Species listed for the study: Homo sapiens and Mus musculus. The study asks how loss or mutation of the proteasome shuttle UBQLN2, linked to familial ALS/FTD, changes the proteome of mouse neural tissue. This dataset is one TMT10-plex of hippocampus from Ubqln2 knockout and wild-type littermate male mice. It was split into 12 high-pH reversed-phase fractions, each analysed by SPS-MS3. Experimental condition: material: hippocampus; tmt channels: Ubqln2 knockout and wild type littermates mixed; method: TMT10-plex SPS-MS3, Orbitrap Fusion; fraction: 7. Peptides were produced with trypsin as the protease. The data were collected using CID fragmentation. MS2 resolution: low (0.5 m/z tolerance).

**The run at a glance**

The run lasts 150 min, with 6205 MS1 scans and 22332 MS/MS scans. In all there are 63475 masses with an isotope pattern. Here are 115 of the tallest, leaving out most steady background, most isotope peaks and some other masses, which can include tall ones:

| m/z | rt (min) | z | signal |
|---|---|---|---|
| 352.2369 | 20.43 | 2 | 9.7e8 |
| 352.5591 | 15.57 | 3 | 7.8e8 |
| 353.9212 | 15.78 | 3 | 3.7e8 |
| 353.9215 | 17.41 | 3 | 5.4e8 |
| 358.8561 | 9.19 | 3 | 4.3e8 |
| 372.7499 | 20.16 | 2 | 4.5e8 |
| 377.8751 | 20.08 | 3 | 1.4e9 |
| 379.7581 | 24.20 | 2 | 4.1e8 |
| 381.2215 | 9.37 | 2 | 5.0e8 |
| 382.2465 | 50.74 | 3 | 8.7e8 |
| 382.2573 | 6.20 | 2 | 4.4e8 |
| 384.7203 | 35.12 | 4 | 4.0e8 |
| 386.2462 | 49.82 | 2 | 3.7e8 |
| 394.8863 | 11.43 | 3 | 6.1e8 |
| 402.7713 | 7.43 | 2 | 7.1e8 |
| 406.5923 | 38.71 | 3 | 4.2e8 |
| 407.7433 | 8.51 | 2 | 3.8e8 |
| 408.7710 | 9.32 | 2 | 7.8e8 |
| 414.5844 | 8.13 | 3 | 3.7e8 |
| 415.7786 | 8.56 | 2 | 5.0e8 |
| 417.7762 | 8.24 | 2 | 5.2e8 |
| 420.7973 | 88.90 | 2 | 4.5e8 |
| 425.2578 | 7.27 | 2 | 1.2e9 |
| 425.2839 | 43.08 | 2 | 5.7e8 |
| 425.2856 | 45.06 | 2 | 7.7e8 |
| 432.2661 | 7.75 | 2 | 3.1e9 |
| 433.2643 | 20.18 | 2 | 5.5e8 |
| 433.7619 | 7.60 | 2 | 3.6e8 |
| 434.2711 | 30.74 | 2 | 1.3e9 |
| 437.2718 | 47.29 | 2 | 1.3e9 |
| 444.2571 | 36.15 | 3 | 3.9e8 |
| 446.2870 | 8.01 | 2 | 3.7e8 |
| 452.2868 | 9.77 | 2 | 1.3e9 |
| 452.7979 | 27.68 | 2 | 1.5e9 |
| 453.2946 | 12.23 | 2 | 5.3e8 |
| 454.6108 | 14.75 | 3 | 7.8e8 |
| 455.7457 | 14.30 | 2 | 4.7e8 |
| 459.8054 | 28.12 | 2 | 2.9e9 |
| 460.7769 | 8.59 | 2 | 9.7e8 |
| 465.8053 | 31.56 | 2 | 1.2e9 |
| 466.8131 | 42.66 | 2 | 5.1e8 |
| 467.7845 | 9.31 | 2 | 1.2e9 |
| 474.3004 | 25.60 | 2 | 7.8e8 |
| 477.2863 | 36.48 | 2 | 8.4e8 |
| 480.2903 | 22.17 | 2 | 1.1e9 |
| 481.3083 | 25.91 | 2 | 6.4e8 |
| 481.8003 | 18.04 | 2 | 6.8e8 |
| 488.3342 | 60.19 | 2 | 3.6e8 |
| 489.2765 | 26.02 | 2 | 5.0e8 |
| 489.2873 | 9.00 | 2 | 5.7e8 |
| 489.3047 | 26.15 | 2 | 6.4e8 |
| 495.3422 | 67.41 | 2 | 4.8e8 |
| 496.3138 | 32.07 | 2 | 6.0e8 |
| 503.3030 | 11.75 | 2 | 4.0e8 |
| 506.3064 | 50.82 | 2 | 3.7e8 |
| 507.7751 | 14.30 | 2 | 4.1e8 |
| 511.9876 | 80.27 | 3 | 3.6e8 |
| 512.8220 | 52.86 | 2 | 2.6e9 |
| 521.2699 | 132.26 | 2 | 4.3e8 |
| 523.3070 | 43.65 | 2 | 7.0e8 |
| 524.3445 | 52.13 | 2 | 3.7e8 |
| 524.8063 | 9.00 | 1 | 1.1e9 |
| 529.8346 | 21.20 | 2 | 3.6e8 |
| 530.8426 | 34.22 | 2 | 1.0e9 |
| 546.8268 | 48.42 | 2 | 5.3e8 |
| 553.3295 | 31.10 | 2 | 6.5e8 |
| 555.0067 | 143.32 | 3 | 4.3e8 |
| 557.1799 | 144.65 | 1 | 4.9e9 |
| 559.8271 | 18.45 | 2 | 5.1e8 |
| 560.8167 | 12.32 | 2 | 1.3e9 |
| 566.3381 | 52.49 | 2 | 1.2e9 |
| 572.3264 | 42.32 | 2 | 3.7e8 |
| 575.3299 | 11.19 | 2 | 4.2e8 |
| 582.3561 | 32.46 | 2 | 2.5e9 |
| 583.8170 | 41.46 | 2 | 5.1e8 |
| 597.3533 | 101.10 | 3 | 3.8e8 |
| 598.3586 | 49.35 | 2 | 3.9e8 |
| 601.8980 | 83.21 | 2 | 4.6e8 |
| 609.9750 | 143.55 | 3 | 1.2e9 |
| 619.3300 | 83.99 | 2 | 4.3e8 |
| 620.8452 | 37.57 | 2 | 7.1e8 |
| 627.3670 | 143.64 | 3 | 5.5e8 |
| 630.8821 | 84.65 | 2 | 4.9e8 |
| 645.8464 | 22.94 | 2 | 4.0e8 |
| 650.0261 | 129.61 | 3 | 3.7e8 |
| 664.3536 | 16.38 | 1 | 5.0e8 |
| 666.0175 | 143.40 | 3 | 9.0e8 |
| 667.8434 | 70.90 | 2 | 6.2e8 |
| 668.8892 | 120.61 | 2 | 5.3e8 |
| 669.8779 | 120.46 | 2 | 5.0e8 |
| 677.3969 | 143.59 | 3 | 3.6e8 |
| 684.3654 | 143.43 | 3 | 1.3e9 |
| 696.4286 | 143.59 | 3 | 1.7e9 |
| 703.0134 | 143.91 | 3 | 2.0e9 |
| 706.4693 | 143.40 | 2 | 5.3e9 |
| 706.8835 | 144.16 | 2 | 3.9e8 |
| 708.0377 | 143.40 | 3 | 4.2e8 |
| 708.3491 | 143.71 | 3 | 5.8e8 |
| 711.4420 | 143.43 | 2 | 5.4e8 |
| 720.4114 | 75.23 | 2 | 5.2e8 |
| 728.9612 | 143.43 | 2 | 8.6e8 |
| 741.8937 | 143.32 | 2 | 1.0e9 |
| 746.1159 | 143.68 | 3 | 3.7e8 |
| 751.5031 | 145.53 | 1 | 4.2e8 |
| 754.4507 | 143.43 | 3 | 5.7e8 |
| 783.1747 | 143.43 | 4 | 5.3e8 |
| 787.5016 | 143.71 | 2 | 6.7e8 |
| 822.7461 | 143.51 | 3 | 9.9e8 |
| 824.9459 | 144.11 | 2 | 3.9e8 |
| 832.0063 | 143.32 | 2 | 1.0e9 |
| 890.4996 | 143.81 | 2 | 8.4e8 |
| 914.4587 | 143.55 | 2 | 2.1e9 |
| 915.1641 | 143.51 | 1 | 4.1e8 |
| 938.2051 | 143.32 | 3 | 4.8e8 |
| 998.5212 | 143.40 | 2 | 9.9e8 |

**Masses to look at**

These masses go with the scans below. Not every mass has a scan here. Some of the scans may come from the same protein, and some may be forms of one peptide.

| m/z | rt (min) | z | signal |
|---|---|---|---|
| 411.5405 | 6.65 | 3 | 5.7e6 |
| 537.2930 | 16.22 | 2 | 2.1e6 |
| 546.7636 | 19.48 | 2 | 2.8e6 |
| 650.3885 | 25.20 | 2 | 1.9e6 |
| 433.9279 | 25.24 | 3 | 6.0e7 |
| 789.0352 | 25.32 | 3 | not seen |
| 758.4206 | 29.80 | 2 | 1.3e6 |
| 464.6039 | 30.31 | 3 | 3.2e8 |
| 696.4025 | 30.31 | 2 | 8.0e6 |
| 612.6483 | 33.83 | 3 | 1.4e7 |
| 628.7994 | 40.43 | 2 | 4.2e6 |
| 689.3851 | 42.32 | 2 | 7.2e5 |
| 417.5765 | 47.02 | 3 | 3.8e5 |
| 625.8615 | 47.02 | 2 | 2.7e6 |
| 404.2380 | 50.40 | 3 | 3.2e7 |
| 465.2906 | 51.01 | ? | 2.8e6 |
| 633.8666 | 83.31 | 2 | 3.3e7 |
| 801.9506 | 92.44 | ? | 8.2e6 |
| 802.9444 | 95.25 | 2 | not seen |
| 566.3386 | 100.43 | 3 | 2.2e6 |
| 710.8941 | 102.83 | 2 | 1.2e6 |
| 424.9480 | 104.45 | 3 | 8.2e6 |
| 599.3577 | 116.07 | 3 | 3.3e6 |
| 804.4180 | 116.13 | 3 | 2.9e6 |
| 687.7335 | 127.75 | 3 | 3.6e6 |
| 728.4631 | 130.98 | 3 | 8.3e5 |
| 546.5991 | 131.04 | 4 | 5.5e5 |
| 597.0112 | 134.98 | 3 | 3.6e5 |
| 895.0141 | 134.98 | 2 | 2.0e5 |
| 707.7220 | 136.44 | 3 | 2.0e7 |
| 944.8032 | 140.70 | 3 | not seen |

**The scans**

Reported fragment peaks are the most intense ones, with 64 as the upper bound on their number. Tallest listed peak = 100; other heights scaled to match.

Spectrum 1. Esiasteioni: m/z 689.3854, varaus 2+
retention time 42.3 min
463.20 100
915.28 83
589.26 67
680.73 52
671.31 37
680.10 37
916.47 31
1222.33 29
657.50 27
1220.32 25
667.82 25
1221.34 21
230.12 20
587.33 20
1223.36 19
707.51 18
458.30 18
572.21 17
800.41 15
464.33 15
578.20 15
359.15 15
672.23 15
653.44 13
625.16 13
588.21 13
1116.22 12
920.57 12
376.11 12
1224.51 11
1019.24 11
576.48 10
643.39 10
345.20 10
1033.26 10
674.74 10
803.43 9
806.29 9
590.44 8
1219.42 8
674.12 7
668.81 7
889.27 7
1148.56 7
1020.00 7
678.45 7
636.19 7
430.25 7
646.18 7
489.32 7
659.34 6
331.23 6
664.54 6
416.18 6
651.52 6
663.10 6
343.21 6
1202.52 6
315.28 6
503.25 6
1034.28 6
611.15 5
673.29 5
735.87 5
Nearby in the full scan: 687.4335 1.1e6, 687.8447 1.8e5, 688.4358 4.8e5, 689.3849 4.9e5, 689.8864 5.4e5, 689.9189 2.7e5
Best match: [+229.1629]-EVNVEDSK[+229.1629], 0.99
Protein: AT-rich interactive domain-containing protein 4B (Arid4b, A2CG63)
Labelled peaks: a1 331.23 | b1 359.15 | y1 376.11 | a2 430.25 | b2 458.30 | y2 463.20 | y2 isotope 464.33 | b3 572.21 | y3 578.20 | b4 671.31 | b4 isotope 672.23 | precursor-H2O 2+ 680.73 | b5 800.41 | y5 806.29 | b6 915.28 | b6 isotope 916.47

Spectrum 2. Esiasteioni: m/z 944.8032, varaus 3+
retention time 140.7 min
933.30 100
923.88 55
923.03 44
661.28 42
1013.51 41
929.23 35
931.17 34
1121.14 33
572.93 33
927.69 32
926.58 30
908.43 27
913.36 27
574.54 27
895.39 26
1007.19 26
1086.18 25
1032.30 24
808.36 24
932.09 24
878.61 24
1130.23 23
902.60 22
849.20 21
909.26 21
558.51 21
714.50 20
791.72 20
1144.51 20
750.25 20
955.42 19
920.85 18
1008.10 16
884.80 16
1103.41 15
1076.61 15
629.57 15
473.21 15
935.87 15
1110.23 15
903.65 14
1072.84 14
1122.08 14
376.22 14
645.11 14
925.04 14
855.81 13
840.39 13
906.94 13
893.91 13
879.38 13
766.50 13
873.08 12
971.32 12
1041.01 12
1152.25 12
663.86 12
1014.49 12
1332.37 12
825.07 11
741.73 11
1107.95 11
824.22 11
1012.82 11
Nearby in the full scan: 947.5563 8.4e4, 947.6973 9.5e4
Best match: [+229.1629]-GC[+57.0215]C[+57.0215]TIADHINGATNYFFSPTK[+229.1629], 0.98
Protein: Nucleotidyltransferase MB21D2 (Mb21d2, Q8C525)
Labelled peaks: y1 376.22 | b8 2+ 572.93 | y4 661.28 | b12 2+ 750.25 | y5 808.36 | y14 2+ 913.36 | y6 955.42 | y15 2+ 971.32 | b16 2+ 1012.82 | b18-H2O 2+ 1121.14 | b18 2+ 1130.23 | b8 1144.51

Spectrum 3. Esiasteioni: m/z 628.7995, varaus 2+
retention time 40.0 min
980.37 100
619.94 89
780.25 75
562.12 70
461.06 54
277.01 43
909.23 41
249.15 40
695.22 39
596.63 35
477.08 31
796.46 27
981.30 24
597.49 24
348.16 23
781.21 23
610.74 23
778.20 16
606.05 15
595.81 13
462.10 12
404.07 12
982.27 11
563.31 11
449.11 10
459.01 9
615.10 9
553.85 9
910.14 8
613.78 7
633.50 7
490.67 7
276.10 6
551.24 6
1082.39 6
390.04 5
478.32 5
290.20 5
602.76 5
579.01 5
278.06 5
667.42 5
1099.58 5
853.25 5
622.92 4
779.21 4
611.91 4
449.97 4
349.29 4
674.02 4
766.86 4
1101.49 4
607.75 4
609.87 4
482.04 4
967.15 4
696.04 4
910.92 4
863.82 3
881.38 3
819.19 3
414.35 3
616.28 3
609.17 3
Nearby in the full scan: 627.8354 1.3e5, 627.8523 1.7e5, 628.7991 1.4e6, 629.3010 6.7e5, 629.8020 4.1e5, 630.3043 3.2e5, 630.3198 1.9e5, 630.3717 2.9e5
Best match: not identified

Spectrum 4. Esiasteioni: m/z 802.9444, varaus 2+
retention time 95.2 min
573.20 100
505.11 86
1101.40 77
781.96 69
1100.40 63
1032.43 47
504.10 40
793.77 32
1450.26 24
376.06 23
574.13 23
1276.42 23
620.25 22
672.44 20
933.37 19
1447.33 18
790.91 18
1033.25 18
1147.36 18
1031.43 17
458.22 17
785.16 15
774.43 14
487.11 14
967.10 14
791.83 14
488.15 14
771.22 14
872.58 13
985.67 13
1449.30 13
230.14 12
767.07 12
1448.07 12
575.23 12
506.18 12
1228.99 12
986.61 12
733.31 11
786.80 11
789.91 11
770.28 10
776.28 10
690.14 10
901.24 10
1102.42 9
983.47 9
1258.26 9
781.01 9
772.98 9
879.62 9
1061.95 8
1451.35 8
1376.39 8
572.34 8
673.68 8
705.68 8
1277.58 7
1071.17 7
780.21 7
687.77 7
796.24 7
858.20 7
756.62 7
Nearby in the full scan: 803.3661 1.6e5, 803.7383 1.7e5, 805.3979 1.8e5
Best match: [+229.1629]-VEDVEALDQ[+0.9840]K[+229.1629], 0.95
Protein: Glycogen phosphorylase, brain form (Pygb, Q8CI94)
Labelled peaks: y1 376.06 | b2 458.22 | y2-H2O 487.11 | y2 505.11 | y2 isotope 506.18 | b3 573.20 | b3 isotope 574.13 | y3 620.25 | b4 672.44 | y4 733.31 | precursor-H2O 2+ 793.77 | y6 933.37 | y7 1032.43 | y7 isotope 1033.25 | b8 1100.40 | y8 1147.36 | y9 1276.42 | y9 isotope 1277.58

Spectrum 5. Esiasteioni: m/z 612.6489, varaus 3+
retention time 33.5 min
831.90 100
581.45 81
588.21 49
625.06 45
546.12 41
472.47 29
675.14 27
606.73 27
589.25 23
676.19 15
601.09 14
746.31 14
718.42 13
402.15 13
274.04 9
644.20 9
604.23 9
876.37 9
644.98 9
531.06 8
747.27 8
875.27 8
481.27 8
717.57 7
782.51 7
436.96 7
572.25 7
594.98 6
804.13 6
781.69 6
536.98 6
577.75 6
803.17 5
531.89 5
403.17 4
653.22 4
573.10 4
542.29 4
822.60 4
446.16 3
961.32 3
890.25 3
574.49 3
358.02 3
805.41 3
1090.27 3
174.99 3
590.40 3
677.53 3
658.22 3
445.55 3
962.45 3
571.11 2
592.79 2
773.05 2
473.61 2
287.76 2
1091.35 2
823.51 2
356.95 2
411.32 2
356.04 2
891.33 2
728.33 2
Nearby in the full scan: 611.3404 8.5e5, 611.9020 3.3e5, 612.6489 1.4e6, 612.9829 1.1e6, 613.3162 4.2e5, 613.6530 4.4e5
Best match: [+229.1629]-TASVSGASAEASGEQVR, 0.99
Protein: Centrosomal protein of 170 kDa protein B (Cep170b, Q80U49)
Labelled peaks: y1 174.99 | y2 274.04 | y3 or b2 402.15 | b9 2+ 481.27 | y4 531.06 | b10 2+ 546.12 | y5-NH3 571.11 | b11 2+ or y12 2+ 581.45 | y5 or b4 588.21 | precursor-H2O 3+ 606.73 | y13 2+ or b12 2+ 625.06 | b13-H2O 2+ 644.20 | b13 2+ 653.22 | y6 675.14 | y6 isotope 676.19 | y7 746.31 | y7 isotope 747.27 | b16 2+ 831.90 | y8 875.27 | b8 890.25 | b8 isotope 891.33 | b9 961.32 | b9 isotope 962.45

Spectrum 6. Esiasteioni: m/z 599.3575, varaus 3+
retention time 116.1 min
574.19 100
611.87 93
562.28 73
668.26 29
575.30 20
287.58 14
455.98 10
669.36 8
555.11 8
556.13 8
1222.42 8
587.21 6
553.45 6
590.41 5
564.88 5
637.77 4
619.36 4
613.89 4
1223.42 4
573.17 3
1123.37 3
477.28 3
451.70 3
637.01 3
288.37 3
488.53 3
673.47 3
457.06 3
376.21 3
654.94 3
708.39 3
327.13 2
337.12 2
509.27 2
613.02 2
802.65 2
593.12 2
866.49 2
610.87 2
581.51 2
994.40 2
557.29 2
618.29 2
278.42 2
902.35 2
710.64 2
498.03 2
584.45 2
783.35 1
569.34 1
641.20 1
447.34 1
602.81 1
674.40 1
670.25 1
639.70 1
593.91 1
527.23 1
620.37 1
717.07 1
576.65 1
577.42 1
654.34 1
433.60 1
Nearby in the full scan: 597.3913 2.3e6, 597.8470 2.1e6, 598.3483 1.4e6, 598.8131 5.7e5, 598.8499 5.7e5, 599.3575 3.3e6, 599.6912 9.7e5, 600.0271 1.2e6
Best match: [+229.1629]-LPEVPTQEVPTK[+229.1629], 0.99
Protein: Centrosomal protein of 170 kDa protein B (Cep170b, Q80U49)
Labelled peaks: y3 2+ 287.58 | y4 2+ 337.12 | y1 376.21 | y2 477.28 | b8 2+ 562.28 | y8 2+ 564.88 | y3 574.19 | y3 isotope 575.30 | b9 2+ 611.87 | b4 668.26 | b4 isotope 669.36 | y4 673.47 | y4 isotope 674.40 | b6 866.49 | b8 1123.37 | b9 1222.42 | b9 isotope 1223.42

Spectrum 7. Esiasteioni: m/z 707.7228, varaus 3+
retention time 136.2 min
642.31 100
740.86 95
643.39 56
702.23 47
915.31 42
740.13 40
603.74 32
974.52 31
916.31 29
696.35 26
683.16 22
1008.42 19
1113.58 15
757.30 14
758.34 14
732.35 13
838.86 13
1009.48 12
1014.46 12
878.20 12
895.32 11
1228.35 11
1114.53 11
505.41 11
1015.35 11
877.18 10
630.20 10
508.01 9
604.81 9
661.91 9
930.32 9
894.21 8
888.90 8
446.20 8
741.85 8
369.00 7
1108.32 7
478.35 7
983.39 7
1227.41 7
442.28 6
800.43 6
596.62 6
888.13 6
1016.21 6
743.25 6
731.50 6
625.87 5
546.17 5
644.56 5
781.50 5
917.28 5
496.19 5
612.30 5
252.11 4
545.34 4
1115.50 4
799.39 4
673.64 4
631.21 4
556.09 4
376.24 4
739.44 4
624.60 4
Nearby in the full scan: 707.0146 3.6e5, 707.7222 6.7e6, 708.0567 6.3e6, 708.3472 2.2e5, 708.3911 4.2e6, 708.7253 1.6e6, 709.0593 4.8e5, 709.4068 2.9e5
Best match: [+229.1629]-LVTSIGDVVNHDPVVGDR, 0.99
Protein: Glycogen phosphorylase, brain form (Pygb, Q8CI94)
Labelled peaks: b2 442.28 | y4 446.20 | y11 2+ 603.74 | b4-H2O 612.30 | b4 630.20 | b4 isotope 631.21 | y6 642.31 | b11 2+ 683.16 | b12-H2O 2+ 731.50 | b12 2+ 740.86 | y7 757.30 | b6 800.43 | b14 2+ 838.86 | b15 2+ 888.13 | b7 915.31 | b7 isotope 916.31 | y9 1008.42 | y9 isotope 1009.48 | b8 1014.46 | b9 1113.58 | b9 isotope 1114.53

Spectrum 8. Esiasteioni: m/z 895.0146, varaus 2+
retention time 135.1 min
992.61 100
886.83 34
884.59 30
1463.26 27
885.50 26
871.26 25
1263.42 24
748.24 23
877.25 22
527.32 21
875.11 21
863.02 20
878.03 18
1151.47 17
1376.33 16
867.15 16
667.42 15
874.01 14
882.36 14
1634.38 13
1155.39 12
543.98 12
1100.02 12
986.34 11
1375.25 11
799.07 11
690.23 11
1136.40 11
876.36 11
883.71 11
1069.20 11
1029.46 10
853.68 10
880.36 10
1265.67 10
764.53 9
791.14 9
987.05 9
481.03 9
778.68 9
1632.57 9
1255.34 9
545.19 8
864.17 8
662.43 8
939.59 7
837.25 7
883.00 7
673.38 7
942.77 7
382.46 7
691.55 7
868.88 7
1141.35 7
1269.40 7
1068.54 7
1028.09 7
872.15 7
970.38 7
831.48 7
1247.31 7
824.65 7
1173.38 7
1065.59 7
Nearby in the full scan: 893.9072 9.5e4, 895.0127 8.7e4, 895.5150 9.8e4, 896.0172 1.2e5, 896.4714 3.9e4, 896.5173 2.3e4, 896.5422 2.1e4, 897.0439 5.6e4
Best match: [+229.1629]-ALLYNAQLEALQGR, 0.90
Protein: Peroxisomal ATPase PEX1 (Pex1, Q5BL07)
Labelled peaks: b3 527.32 | y5 543.98 | b4 690.23 | b6 875.11 | precursor-NH3 2+ 886.83 | b7-NH3 986.34 | y12 1375.25

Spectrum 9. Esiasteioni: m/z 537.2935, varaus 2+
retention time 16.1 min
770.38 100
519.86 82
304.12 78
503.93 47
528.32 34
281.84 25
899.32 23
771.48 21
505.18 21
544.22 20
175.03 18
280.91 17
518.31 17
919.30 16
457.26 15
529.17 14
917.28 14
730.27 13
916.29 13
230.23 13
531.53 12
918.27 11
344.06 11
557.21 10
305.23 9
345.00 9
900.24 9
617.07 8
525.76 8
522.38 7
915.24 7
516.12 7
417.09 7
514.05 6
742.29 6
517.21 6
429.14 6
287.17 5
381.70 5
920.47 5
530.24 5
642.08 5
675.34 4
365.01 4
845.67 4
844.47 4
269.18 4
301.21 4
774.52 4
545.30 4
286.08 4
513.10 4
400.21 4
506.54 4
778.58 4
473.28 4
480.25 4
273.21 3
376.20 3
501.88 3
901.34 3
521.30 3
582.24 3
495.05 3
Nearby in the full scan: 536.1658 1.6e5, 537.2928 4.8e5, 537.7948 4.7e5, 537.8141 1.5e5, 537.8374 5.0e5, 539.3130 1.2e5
Best match: [+229.1629]-NISPEER, 0.45; alternatively [+229.1629]-NLSPEER, 0.45
Mass alone cannot separate the I and L versions.
Protein: Probable RNA-binding protein 23 (RBM23, Q86U06, Homo sapiens)
Labelled peaks (top candidate): y1 175.03 | y2-H2O 286.08 | y2 304.12 | b1 344.06 | a2 429.14 | b2 457.26 | y4-NH3 513.10 | precursor-H2O 2+ 528.32 | b3 544.22 | b3 isotope 545.30 | y6 730.27 | a5 742.29 | b5 770.38 | b5 isotope 771.48 | b6 899.32 | b6 isotope 900.24

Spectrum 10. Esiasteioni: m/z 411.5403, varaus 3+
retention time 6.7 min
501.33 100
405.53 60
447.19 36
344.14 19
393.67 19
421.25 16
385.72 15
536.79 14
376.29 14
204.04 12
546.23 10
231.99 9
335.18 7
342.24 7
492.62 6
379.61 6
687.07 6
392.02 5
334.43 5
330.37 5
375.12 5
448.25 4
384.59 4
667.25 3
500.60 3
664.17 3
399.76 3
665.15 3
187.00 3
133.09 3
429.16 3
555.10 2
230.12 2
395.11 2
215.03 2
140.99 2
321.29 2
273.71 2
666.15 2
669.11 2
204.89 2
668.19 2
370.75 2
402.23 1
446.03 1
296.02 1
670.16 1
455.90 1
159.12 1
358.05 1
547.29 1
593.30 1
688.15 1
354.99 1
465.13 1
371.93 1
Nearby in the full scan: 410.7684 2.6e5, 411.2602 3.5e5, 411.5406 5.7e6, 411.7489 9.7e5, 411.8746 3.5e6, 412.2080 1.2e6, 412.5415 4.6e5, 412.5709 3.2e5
Best match: C[+57.0215]AC[+57.0215]ASHVAK[+229.1629], 0.99
Protein: Drebrin (Dbn1, Q9QXS6)
Labelled peaks: a2 204.04 | b2 231.99 | y4 2+ 342.24 | b6 2+ 344.14 | y1 376.29 | y5 2+ 385.72 | b3 392.02 | b7 2+ 393.67 | precursor-H2O 3+ 405.53 | y6 2+ 421.25 | y2 447.19 | y2 isotope 448.25 | y7 2+ 501.33 | y8 2+ 536.79 | y3 546.23 | y3 isotope 547.29 | b6 687.07 | b6 isotope 688.15

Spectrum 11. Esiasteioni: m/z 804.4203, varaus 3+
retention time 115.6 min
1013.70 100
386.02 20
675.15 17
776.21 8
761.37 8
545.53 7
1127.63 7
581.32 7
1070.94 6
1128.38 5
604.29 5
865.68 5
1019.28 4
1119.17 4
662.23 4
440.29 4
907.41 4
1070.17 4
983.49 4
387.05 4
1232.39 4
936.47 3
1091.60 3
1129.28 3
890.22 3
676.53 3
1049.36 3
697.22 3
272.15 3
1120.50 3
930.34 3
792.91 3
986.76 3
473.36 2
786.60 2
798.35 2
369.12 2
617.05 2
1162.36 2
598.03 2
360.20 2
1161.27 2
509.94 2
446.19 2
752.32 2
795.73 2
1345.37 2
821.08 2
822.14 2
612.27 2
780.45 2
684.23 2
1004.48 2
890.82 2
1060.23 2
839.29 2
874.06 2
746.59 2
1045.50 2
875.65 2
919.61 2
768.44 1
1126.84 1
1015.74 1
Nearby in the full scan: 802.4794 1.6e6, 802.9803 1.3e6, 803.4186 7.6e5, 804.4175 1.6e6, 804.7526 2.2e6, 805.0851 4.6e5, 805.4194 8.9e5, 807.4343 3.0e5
Best match: [+229.1629]-SESEVEEAAAIIAQRPDNPR, 0.99
Protein: Drebrin (Dbn1, Q9QXS6)
Labelled peaks: y2 272.15 | y3 386.02 | y3 isotope 387.05 | y5 598.03 | b4 662.23 | b6 890.22 | b15 2+ 907.41 | y18 2+ 983.49 | b17 2+ 1013.70 | b7 1019.28 | y9-NH3 1049.36 | b9 1161.27 | b10 1232.39

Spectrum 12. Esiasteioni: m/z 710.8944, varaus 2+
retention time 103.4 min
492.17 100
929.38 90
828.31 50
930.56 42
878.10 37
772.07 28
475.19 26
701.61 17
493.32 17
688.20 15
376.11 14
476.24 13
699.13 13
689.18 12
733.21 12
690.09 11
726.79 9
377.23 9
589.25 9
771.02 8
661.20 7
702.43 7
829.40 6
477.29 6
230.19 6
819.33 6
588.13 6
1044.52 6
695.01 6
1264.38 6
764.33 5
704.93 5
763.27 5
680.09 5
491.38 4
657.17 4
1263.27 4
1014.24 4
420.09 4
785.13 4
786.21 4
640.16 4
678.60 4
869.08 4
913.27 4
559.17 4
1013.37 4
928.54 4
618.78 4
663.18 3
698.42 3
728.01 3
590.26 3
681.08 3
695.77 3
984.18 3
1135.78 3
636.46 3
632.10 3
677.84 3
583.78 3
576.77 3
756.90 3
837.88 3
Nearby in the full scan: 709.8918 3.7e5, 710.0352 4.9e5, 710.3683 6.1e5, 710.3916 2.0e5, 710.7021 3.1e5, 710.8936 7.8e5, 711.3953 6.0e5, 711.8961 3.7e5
Best match: [+229.1629]-FDPVPAQYVR, 0.95
Protein: Neuropilin-2 (Nrp2, O35375)
Labelled peaks: y3-NH3 420.09 | b2-NH3 475.19 | b2 492.17 | b2 isotope 493.32 | b3 589.25 | b3 isotope 590.26 | b4 688.20 | precursor-H2O 2+ 701.61 | y6 733.21 | y8 929.38 | y8 isotope 930.56 | y9 1044.52

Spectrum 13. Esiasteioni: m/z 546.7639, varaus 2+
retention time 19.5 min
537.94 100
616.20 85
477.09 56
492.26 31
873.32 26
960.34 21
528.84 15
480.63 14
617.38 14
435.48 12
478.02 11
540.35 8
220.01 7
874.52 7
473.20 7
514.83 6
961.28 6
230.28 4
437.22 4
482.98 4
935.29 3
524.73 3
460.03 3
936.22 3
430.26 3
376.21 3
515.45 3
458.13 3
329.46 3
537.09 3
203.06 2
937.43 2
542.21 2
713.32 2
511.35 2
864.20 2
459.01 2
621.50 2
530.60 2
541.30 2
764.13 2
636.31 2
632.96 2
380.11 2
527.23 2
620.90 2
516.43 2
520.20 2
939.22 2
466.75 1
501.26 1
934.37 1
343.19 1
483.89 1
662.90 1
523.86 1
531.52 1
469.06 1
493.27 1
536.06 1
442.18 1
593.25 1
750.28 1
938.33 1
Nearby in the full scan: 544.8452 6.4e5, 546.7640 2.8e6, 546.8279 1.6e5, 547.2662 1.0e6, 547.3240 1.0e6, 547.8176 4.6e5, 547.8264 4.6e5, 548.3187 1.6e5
Best match: [+229.1629]-VTDAPC[+57.0215]SN, 0.99
Protein: Neuropilin-2 (Nrp2, O35375)
Labelled peaks: y2-NH3 203.06 | y2 220.01 | b2 430.26 | y4-NH3 460.03 | y4 477.09 | y4 isotope 478.02 | precursor-H2O 2+ 537.94 | b4 616.20 | b4 isotope 617.38 | b5 713.32 | b6 873.32 | b7 960.34 | b7 isotope 961.28

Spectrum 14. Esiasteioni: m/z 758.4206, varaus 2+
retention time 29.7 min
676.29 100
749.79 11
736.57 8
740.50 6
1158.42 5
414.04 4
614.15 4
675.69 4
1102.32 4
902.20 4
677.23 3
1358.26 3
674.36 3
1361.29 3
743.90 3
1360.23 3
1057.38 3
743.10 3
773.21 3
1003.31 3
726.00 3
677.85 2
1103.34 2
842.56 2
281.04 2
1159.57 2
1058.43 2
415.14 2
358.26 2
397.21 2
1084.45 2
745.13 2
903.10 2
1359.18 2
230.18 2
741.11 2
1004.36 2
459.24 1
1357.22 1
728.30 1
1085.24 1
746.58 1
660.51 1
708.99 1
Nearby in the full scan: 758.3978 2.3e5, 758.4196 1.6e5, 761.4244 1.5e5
Best match: [+229.1629]-QTSQVETVPAAR, 0.99
Protein: Protein unc-80 homolog (Unc80, Q8BLN6)
Labelled peaks: y4 414.04 | y6 614.15 | b4 674.36 | y7 743.10 | b5 773.21 | b6 902.20 | b6 isotope 903.10 | b7 1003.31 | b7 isotope 1004.36 | y10 1057.38 | y10 isotope 1058.43 | b8 1102.32 | b8 isotope 1103.34 | y11 1158.42 | y11 isotope 1159.57

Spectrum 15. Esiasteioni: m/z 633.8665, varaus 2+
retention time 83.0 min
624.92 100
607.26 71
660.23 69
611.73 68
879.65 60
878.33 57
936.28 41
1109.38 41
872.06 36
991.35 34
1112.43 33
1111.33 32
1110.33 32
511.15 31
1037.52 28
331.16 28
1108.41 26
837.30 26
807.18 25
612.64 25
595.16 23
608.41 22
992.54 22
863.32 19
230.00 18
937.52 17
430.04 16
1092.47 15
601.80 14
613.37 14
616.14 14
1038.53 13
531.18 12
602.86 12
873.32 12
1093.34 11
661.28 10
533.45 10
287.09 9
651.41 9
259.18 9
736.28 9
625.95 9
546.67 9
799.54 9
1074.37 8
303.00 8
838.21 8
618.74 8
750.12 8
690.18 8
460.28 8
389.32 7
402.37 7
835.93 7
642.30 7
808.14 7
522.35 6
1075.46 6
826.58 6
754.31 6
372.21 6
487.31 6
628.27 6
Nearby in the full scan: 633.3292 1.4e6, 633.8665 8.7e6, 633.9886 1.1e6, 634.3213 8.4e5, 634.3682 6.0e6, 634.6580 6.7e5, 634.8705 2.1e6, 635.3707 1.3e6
Best match: [+229.1629]-TVTEFAITR, 0.99
Protein: Tenascin-R (Tnr, Q8BYI9)
Labelled peaks: a1 303.00 | b1 331.16 | y3-NH3 372.21 | y3 389.32 | a2 402.37 | b2 430.04 | y4 460.28 | b3 531.18 | y5 607.26 | y5 isotope 608.41 | precursor-H2O 2+ 624.92 | b4-H2O 642.30 | b4 660.23 | b4 isotope 661.28 | y6 736.28 | b5 807.18 | b5 isotope 808.14 | y7 837.30 | y7 isotope 838.21 | b6 878.33 | y8 936.28 | b7 991.35 | b7 isotope 992.54 | b8-H2O 1074.37 | b8-H2O isotope 1075.46 | b8 1092.47 | b8 isotope 1093.34

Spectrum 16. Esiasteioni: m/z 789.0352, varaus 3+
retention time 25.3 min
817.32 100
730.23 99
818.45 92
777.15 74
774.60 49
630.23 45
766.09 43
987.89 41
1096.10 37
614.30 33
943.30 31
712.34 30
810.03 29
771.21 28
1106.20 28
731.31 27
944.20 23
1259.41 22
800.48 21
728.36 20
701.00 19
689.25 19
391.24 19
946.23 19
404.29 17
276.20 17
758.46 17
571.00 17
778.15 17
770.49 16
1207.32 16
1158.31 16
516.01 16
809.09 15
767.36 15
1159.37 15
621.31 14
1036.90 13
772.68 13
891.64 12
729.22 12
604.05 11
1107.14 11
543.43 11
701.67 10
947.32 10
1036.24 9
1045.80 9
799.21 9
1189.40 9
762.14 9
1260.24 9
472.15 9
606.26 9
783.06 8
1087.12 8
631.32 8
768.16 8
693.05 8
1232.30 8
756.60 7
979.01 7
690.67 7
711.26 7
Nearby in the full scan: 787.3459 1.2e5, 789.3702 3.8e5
Best match: [+229.1629]-SSPINSQSQTC[+57.0215]ESPNQDTR, 0.99
Protein: Protein unc-80 homolog (Unc80, Q8BLN6)
Labelled peaks: y2 276.20 | y3 391.24 | b2 404.29 | y10 2+ 604.05 | b4 614.30 | b10-H2O 2+ 621.31 | b10 2+ 630.23 | b5-NH3 711.26 | b5 728.36 | b5 isotope 729.22 | y6 730.23 | y6 isotope 731.31 | b12-H2O 2+ 766.09 | b12 2+ 774.60 | precursor-H2O 3+ 783.06 | y7-H2O 799.21 | y7 817.32 | b7 943.30 | b7 isotope 944.20 | y8 946.23 | y8 isotope 947.32 | b16-H2O 2+ 979.01 | b16 2+ 987.89 | b17 2+ 1045.80 | b18-H2O 2+ 1087.12 | b18 2+ 1096.10 | y9 1106.20 | y9 isotope 1107.14 | b9 1158.31 | b9 isotope 1159.37 | y10 1207.32 | b10 1259.41 | b10 isotope 1260.24

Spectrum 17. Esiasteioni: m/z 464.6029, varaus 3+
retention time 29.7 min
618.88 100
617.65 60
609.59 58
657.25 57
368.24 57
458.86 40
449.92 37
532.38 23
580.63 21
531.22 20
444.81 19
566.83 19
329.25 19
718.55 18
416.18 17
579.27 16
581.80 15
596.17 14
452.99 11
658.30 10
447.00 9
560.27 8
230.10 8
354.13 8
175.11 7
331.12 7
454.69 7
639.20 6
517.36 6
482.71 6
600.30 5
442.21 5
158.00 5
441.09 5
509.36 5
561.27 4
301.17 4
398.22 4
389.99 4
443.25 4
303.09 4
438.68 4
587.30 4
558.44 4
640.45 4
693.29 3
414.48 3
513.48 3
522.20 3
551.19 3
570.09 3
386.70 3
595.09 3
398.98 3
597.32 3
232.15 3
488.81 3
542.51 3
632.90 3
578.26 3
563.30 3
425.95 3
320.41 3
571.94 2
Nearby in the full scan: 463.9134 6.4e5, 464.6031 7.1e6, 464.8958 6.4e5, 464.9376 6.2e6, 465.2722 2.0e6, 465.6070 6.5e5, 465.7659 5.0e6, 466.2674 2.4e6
Best match: [+229.1629]-VSYRPTQVGR, 0.99
Protein: Tenascin-R (Tnr, Q8BYI9)
Labelled peaks: y1 175.11 | y2 232.15 | a1 301.17 | b1 or y6 2+ 329.25 | y3 331.12 | b4 2+ 368.24 | b2 416.18 | precursor-H2O 3+ 458.86 | b7 2+ 531.22 | y9 2+ 532.38 | y5 560.27 | b3 579.27 | b8 2+ 580.63 | b9 2+ 609.59 | y6 657.25 | y6 isotope 658.30

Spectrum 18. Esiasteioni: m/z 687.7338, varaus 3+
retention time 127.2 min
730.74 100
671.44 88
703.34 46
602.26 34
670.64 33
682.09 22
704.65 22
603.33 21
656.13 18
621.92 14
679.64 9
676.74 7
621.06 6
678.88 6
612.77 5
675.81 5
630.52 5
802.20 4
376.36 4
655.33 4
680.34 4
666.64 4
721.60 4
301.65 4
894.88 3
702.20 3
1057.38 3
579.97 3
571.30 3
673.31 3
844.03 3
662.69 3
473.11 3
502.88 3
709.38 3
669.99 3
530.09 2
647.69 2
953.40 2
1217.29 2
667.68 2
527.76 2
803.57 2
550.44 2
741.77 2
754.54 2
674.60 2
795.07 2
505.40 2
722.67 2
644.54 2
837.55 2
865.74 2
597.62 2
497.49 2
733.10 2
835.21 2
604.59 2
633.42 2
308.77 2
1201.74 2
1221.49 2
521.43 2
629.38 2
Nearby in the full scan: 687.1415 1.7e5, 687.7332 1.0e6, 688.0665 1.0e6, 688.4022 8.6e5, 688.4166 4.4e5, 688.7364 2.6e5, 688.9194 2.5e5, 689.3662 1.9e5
Best match: [+229.1629]-GISQTN[+0.9840]LITTVTPEK[+229.1629], 0.75; alternatively [+229.1629]-GISQ[+0.9840]TNLITTVTPEK[+229.1629], 0.20
These differ only in where the modification sits.
Protein: Band 4.1-like protein 3 (Epb41l3, Q9WV92)
Labelled peaks (top candidate): y3 2+ 301.65 | y1 376.36 | y7 2+ 502.88 | b9 2+ 579.97 | y3 602.26 | b10 2+ 630.52 | b11-H2O 2+ 670.64 | y10 2+ 673.31 | b11 2+ 679.64 | precursor-H2O 3+ 682.09 | y4 703.34 | b12 2+ 730.74 | b8 1057.38

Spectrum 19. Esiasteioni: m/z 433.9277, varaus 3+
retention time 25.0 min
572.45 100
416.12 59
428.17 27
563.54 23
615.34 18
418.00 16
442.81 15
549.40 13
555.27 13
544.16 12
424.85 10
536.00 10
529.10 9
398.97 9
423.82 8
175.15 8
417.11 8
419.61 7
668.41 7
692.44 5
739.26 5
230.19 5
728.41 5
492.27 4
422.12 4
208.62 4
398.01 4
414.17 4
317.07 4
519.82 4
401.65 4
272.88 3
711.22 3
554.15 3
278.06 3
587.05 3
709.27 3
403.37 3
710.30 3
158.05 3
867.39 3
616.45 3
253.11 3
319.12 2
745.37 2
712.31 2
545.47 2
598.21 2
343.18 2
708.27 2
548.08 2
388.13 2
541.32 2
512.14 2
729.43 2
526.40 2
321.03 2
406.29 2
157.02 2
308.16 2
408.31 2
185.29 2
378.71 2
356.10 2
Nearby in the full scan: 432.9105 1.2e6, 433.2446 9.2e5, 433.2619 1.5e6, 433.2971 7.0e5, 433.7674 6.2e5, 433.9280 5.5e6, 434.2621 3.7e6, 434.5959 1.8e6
Best match: [+229.1629]-SVQALRPGSR, 0.99
Protein: Tenascin-R (Tnr, Q8BYI9)
Labelled peaks: y1 175.15 | b1 317.07 | y3 319.12 | y6 2+ 343.18 | y4 416.12 | y4 isotope 417.11 | precursor-H2O 3+ 428.17 | y8 2+ or b6 2+ 442.81 | y9 2+ 492.27 | b8 2+ 519.82 | b3 544.16 | y5-NH3 or b9-NH3 2+ 555.27 | b9 2+ 563.54 | y5 572.45 | b4 615.34 | b4 isotope 616.45 | b5 728.41 | b5 isotope 729.43

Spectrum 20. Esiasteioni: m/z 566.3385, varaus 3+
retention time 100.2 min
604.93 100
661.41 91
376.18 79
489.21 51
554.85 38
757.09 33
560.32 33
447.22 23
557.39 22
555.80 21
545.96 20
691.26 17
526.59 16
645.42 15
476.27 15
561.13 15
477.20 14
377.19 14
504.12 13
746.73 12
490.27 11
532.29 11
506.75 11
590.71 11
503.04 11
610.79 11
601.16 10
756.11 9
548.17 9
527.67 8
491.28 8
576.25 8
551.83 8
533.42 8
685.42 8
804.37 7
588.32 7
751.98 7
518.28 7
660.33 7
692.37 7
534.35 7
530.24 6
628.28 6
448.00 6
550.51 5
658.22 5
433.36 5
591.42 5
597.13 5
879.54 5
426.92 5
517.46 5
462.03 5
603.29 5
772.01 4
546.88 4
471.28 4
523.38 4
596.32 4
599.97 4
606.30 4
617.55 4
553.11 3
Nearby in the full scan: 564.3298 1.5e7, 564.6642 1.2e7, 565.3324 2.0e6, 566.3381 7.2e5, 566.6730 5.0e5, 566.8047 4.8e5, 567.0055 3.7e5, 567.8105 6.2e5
Best match: [+229.1629]-HQLEDVTGVLK[+229.1629], 0.99
Protein: Arf-GAP with Rho-GAP domain, ANK repeat and PH domain-containing protein 2 (Arap2, Q8BZ05)
Labelled peaks: y1 376.18 | y1 isotope 377.19 | b6 2+ 476.27 | y2 489.21 | y2 isotope 490.27 | b7 2+ 526.59 | precursor-H2O 3+ 560.32 | y3 588.32 | b9 2+ 604.93 | y4 645.42 | b10 2+ 661.41

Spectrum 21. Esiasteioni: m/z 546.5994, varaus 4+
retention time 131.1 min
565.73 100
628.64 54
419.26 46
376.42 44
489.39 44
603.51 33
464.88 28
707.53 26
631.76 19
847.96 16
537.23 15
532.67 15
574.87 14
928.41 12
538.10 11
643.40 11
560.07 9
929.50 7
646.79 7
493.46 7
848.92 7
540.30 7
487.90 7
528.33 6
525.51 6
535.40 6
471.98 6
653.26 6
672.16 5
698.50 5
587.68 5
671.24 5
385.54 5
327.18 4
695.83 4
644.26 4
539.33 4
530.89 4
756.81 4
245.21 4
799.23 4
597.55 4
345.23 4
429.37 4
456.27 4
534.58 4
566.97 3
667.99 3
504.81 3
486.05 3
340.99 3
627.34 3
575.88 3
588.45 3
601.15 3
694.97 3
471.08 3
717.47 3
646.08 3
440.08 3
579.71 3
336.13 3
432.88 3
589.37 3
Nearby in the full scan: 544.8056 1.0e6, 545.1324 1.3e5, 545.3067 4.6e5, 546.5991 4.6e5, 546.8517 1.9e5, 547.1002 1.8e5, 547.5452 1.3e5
Best match: [+229.1629]-LQLSVQK[+229.1629]PDQVIK[+229.1629], 0.99
Protein: Mediator of RNA polymerase II transcription subunit 28 (Med28, Q920D3)
Labelled peaks: y1 376.42 | y6 2+ 464.88 | y2 489.39 | b7 2+ 628.64 | y7 2+ or a4 643.40 | y8 2+ 707.53 | b11 2+ or y11-H2O 2+ 847.96 | y6 928.41 | y6 isotope 929.50

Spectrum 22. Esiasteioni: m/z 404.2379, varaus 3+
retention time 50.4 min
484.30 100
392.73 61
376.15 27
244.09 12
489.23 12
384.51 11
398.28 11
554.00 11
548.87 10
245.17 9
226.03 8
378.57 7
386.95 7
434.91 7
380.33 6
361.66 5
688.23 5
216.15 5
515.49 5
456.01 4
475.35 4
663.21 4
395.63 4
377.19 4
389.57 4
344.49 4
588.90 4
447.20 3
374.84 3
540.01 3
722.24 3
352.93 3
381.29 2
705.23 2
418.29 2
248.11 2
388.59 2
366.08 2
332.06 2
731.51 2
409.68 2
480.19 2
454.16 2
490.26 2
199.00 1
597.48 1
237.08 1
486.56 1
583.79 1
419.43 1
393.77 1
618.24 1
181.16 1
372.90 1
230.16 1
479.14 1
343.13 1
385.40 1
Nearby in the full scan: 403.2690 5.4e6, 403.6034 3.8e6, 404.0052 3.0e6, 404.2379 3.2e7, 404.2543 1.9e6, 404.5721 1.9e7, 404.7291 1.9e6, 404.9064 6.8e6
Best match: unidentified

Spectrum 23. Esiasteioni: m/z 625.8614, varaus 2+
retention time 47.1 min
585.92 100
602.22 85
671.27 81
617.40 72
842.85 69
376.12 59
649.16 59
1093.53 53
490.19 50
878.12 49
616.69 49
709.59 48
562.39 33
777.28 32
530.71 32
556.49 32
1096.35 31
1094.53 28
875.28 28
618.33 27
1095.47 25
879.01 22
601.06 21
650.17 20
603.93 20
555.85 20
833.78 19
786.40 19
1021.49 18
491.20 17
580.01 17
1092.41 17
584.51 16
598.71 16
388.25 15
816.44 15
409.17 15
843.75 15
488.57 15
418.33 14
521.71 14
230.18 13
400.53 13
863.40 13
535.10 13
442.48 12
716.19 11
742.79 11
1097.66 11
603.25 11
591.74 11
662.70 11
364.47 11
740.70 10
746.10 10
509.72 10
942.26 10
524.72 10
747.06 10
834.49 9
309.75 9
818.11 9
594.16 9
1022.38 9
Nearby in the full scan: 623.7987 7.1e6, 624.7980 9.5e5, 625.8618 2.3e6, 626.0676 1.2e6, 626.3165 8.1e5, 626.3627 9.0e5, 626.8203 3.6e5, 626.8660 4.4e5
Best match: [+229.1629]-GTFNPEK[+229.1629], 0.90
Protein: Unconventional myosin-IXa (Myo9a, Q8C170)
Labelled peaks: y1 376.12 | b2 388.25 | b3 535.10 | y3 602.22 | y3 isotope 603.25 | precursor-H2O 2+ 616.69 | b4 649.16 | b4 isotope 650.17 | y4 716.19 | b5 746.10 | y5 863.40 | b6 875.28

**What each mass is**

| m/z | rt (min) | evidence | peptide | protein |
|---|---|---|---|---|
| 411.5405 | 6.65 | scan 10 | C[+57.0215]AC[+57.0215]ASHVAK[+229.1629] | Dbn1 |
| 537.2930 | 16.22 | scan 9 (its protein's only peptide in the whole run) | [+229.1629]-NISPEER (I or L uncertain) | RBM23 (rests on one peptide) |
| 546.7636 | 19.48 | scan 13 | [+229.1629]-VTDAPC[+57.0215]SN | Nrp2 |
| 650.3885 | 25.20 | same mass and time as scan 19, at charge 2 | [+229.1629]-SVQALRPGSR | Tnr |
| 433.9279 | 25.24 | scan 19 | [+229.1629]-SVQALRPGSR | Tnr |
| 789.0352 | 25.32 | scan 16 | [+229.1629]-SSPINSQSQTC[+57.0215]ESPNQDTR | Unc80 |
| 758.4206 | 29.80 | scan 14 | [+229.1629]-QTSQVETVPAAR | Unc80 |
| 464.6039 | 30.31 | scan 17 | [+229.1629]-VSYRPTQVGR | Tnr |
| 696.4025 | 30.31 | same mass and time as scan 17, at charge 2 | [+229.1629]-VSYRPTQVGR | Tnr |
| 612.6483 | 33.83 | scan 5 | [+229.1629]-TASVSGASAEASGEQVR | Cep170b |
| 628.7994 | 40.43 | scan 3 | no label | - |
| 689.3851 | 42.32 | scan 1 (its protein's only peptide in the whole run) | [+229.1629]-EVNVEDSK[+229.1629] | Arid4b (rests on one peptide) |
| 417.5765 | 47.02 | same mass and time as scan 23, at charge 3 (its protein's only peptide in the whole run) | [+229.1629]-GTFNPEK[+229.1629] | Myo9a (rests on one peptide) |
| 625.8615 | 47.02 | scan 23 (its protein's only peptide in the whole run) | [+229.1629]-GTFNPEK[+229.1629] | Myo9a (rests on one peptide) |
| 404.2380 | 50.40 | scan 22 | no label | - |
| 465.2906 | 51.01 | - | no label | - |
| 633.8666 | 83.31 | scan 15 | [+229.1629]-TVTEFAITR | Tnr |
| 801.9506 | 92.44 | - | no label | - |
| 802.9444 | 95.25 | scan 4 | [+229.1629]-VEDVEALDQ[+0.9840]K[+229.1629] | Pygb |
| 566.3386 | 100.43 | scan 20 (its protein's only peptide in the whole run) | [+229.1629]-HQLEDVTGVLK[+229.1629] | Arap2 (rests on one peptide) |
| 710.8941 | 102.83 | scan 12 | [+229.1629]-FDPVPAQYVR | Nrp2 |
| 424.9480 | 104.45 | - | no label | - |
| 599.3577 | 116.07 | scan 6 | [+229.1629]-LPEVPTQEVPTK[+229.1629] | Cep170b |
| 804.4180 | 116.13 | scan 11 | [+229.1629]-SESEVEEAAAIIAQRPDNPR | Dbn1 |
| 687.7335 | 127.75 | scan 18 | [+229.1629]-GISQTN[+0.9840]LITTVTPEK[+229.1629] (site uncertain) | Epb41l3 |
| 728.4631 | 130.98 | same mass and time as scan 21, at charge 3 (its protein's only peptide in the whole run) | [+229.1629]-LQLSVQK[+229.1629]PDQVIK[+229.1629] | Med28 (rests on one peptide) |
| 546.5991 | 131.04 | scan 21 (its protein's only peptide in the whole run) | [+229.1629]-LQLSVQK[+229.1629]PDQVIK[+229.1629] | Med28 (rests on one peptide) |
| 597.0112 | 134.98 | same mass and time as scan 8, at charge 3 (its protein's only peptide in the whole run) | [+229.1629]-ALLYNAQLEALQGR | Pex1 (rests on one peptide) |
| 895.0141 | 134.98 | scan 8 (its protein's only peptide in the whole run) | [+229.1629]-ALLYNAQLEALQGR | Pex1 (rests on one peptide) |
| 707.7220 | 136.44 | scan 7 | [+229.1629]-LVTSIGDVVNHDPVVGDR | Pygb |
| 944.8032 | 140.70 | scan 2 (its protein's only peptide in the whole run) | [+229.1629]-GC[+57.0215]C[+57.0215]TIADHINGATNYFFSPTK[+229.1629] | Mb21d2 (rests on one peptide) |

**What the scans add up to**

- Scans 4 and 7: 2 peptides of Glycogen phosphorylase, brain form (Pygb, Q8CI94). These scans cover residues 623-640 and 716-725 of its 843 residues.
- Scans 5 and 6: 2 peptides of Centrosomal protein of 170 kDa protein B (Cep170b, Q80U49). These scans cover residues 239-250 and 369-385 of its 1574 residues.
- Scans 10 and 11: 2 peptides of Drebrin (Dbn1, Q9QXS6). These scans cover residues 96-104 and 272-291 of its 706 residues.
- Scans 12 and 13: 2 peptides of Neuropilin-2 (Nrp2, O35375). These scans cover residues 429-436 and 563-572 of its 931 residues.
- Scans 14 and 16: 2 peptides of Protein unc-80 homolog (Unc80, Q8BLN6). These scans cover residues 245-263 and 2452-2463 of its 3326 residues.
- Scans 15, 17 and 19: 3 peptides of Tenascin-R (Tnr, Q8BYI9). These scans cover residues 560-569, 896-905 and 914-922 of its 1358 residues.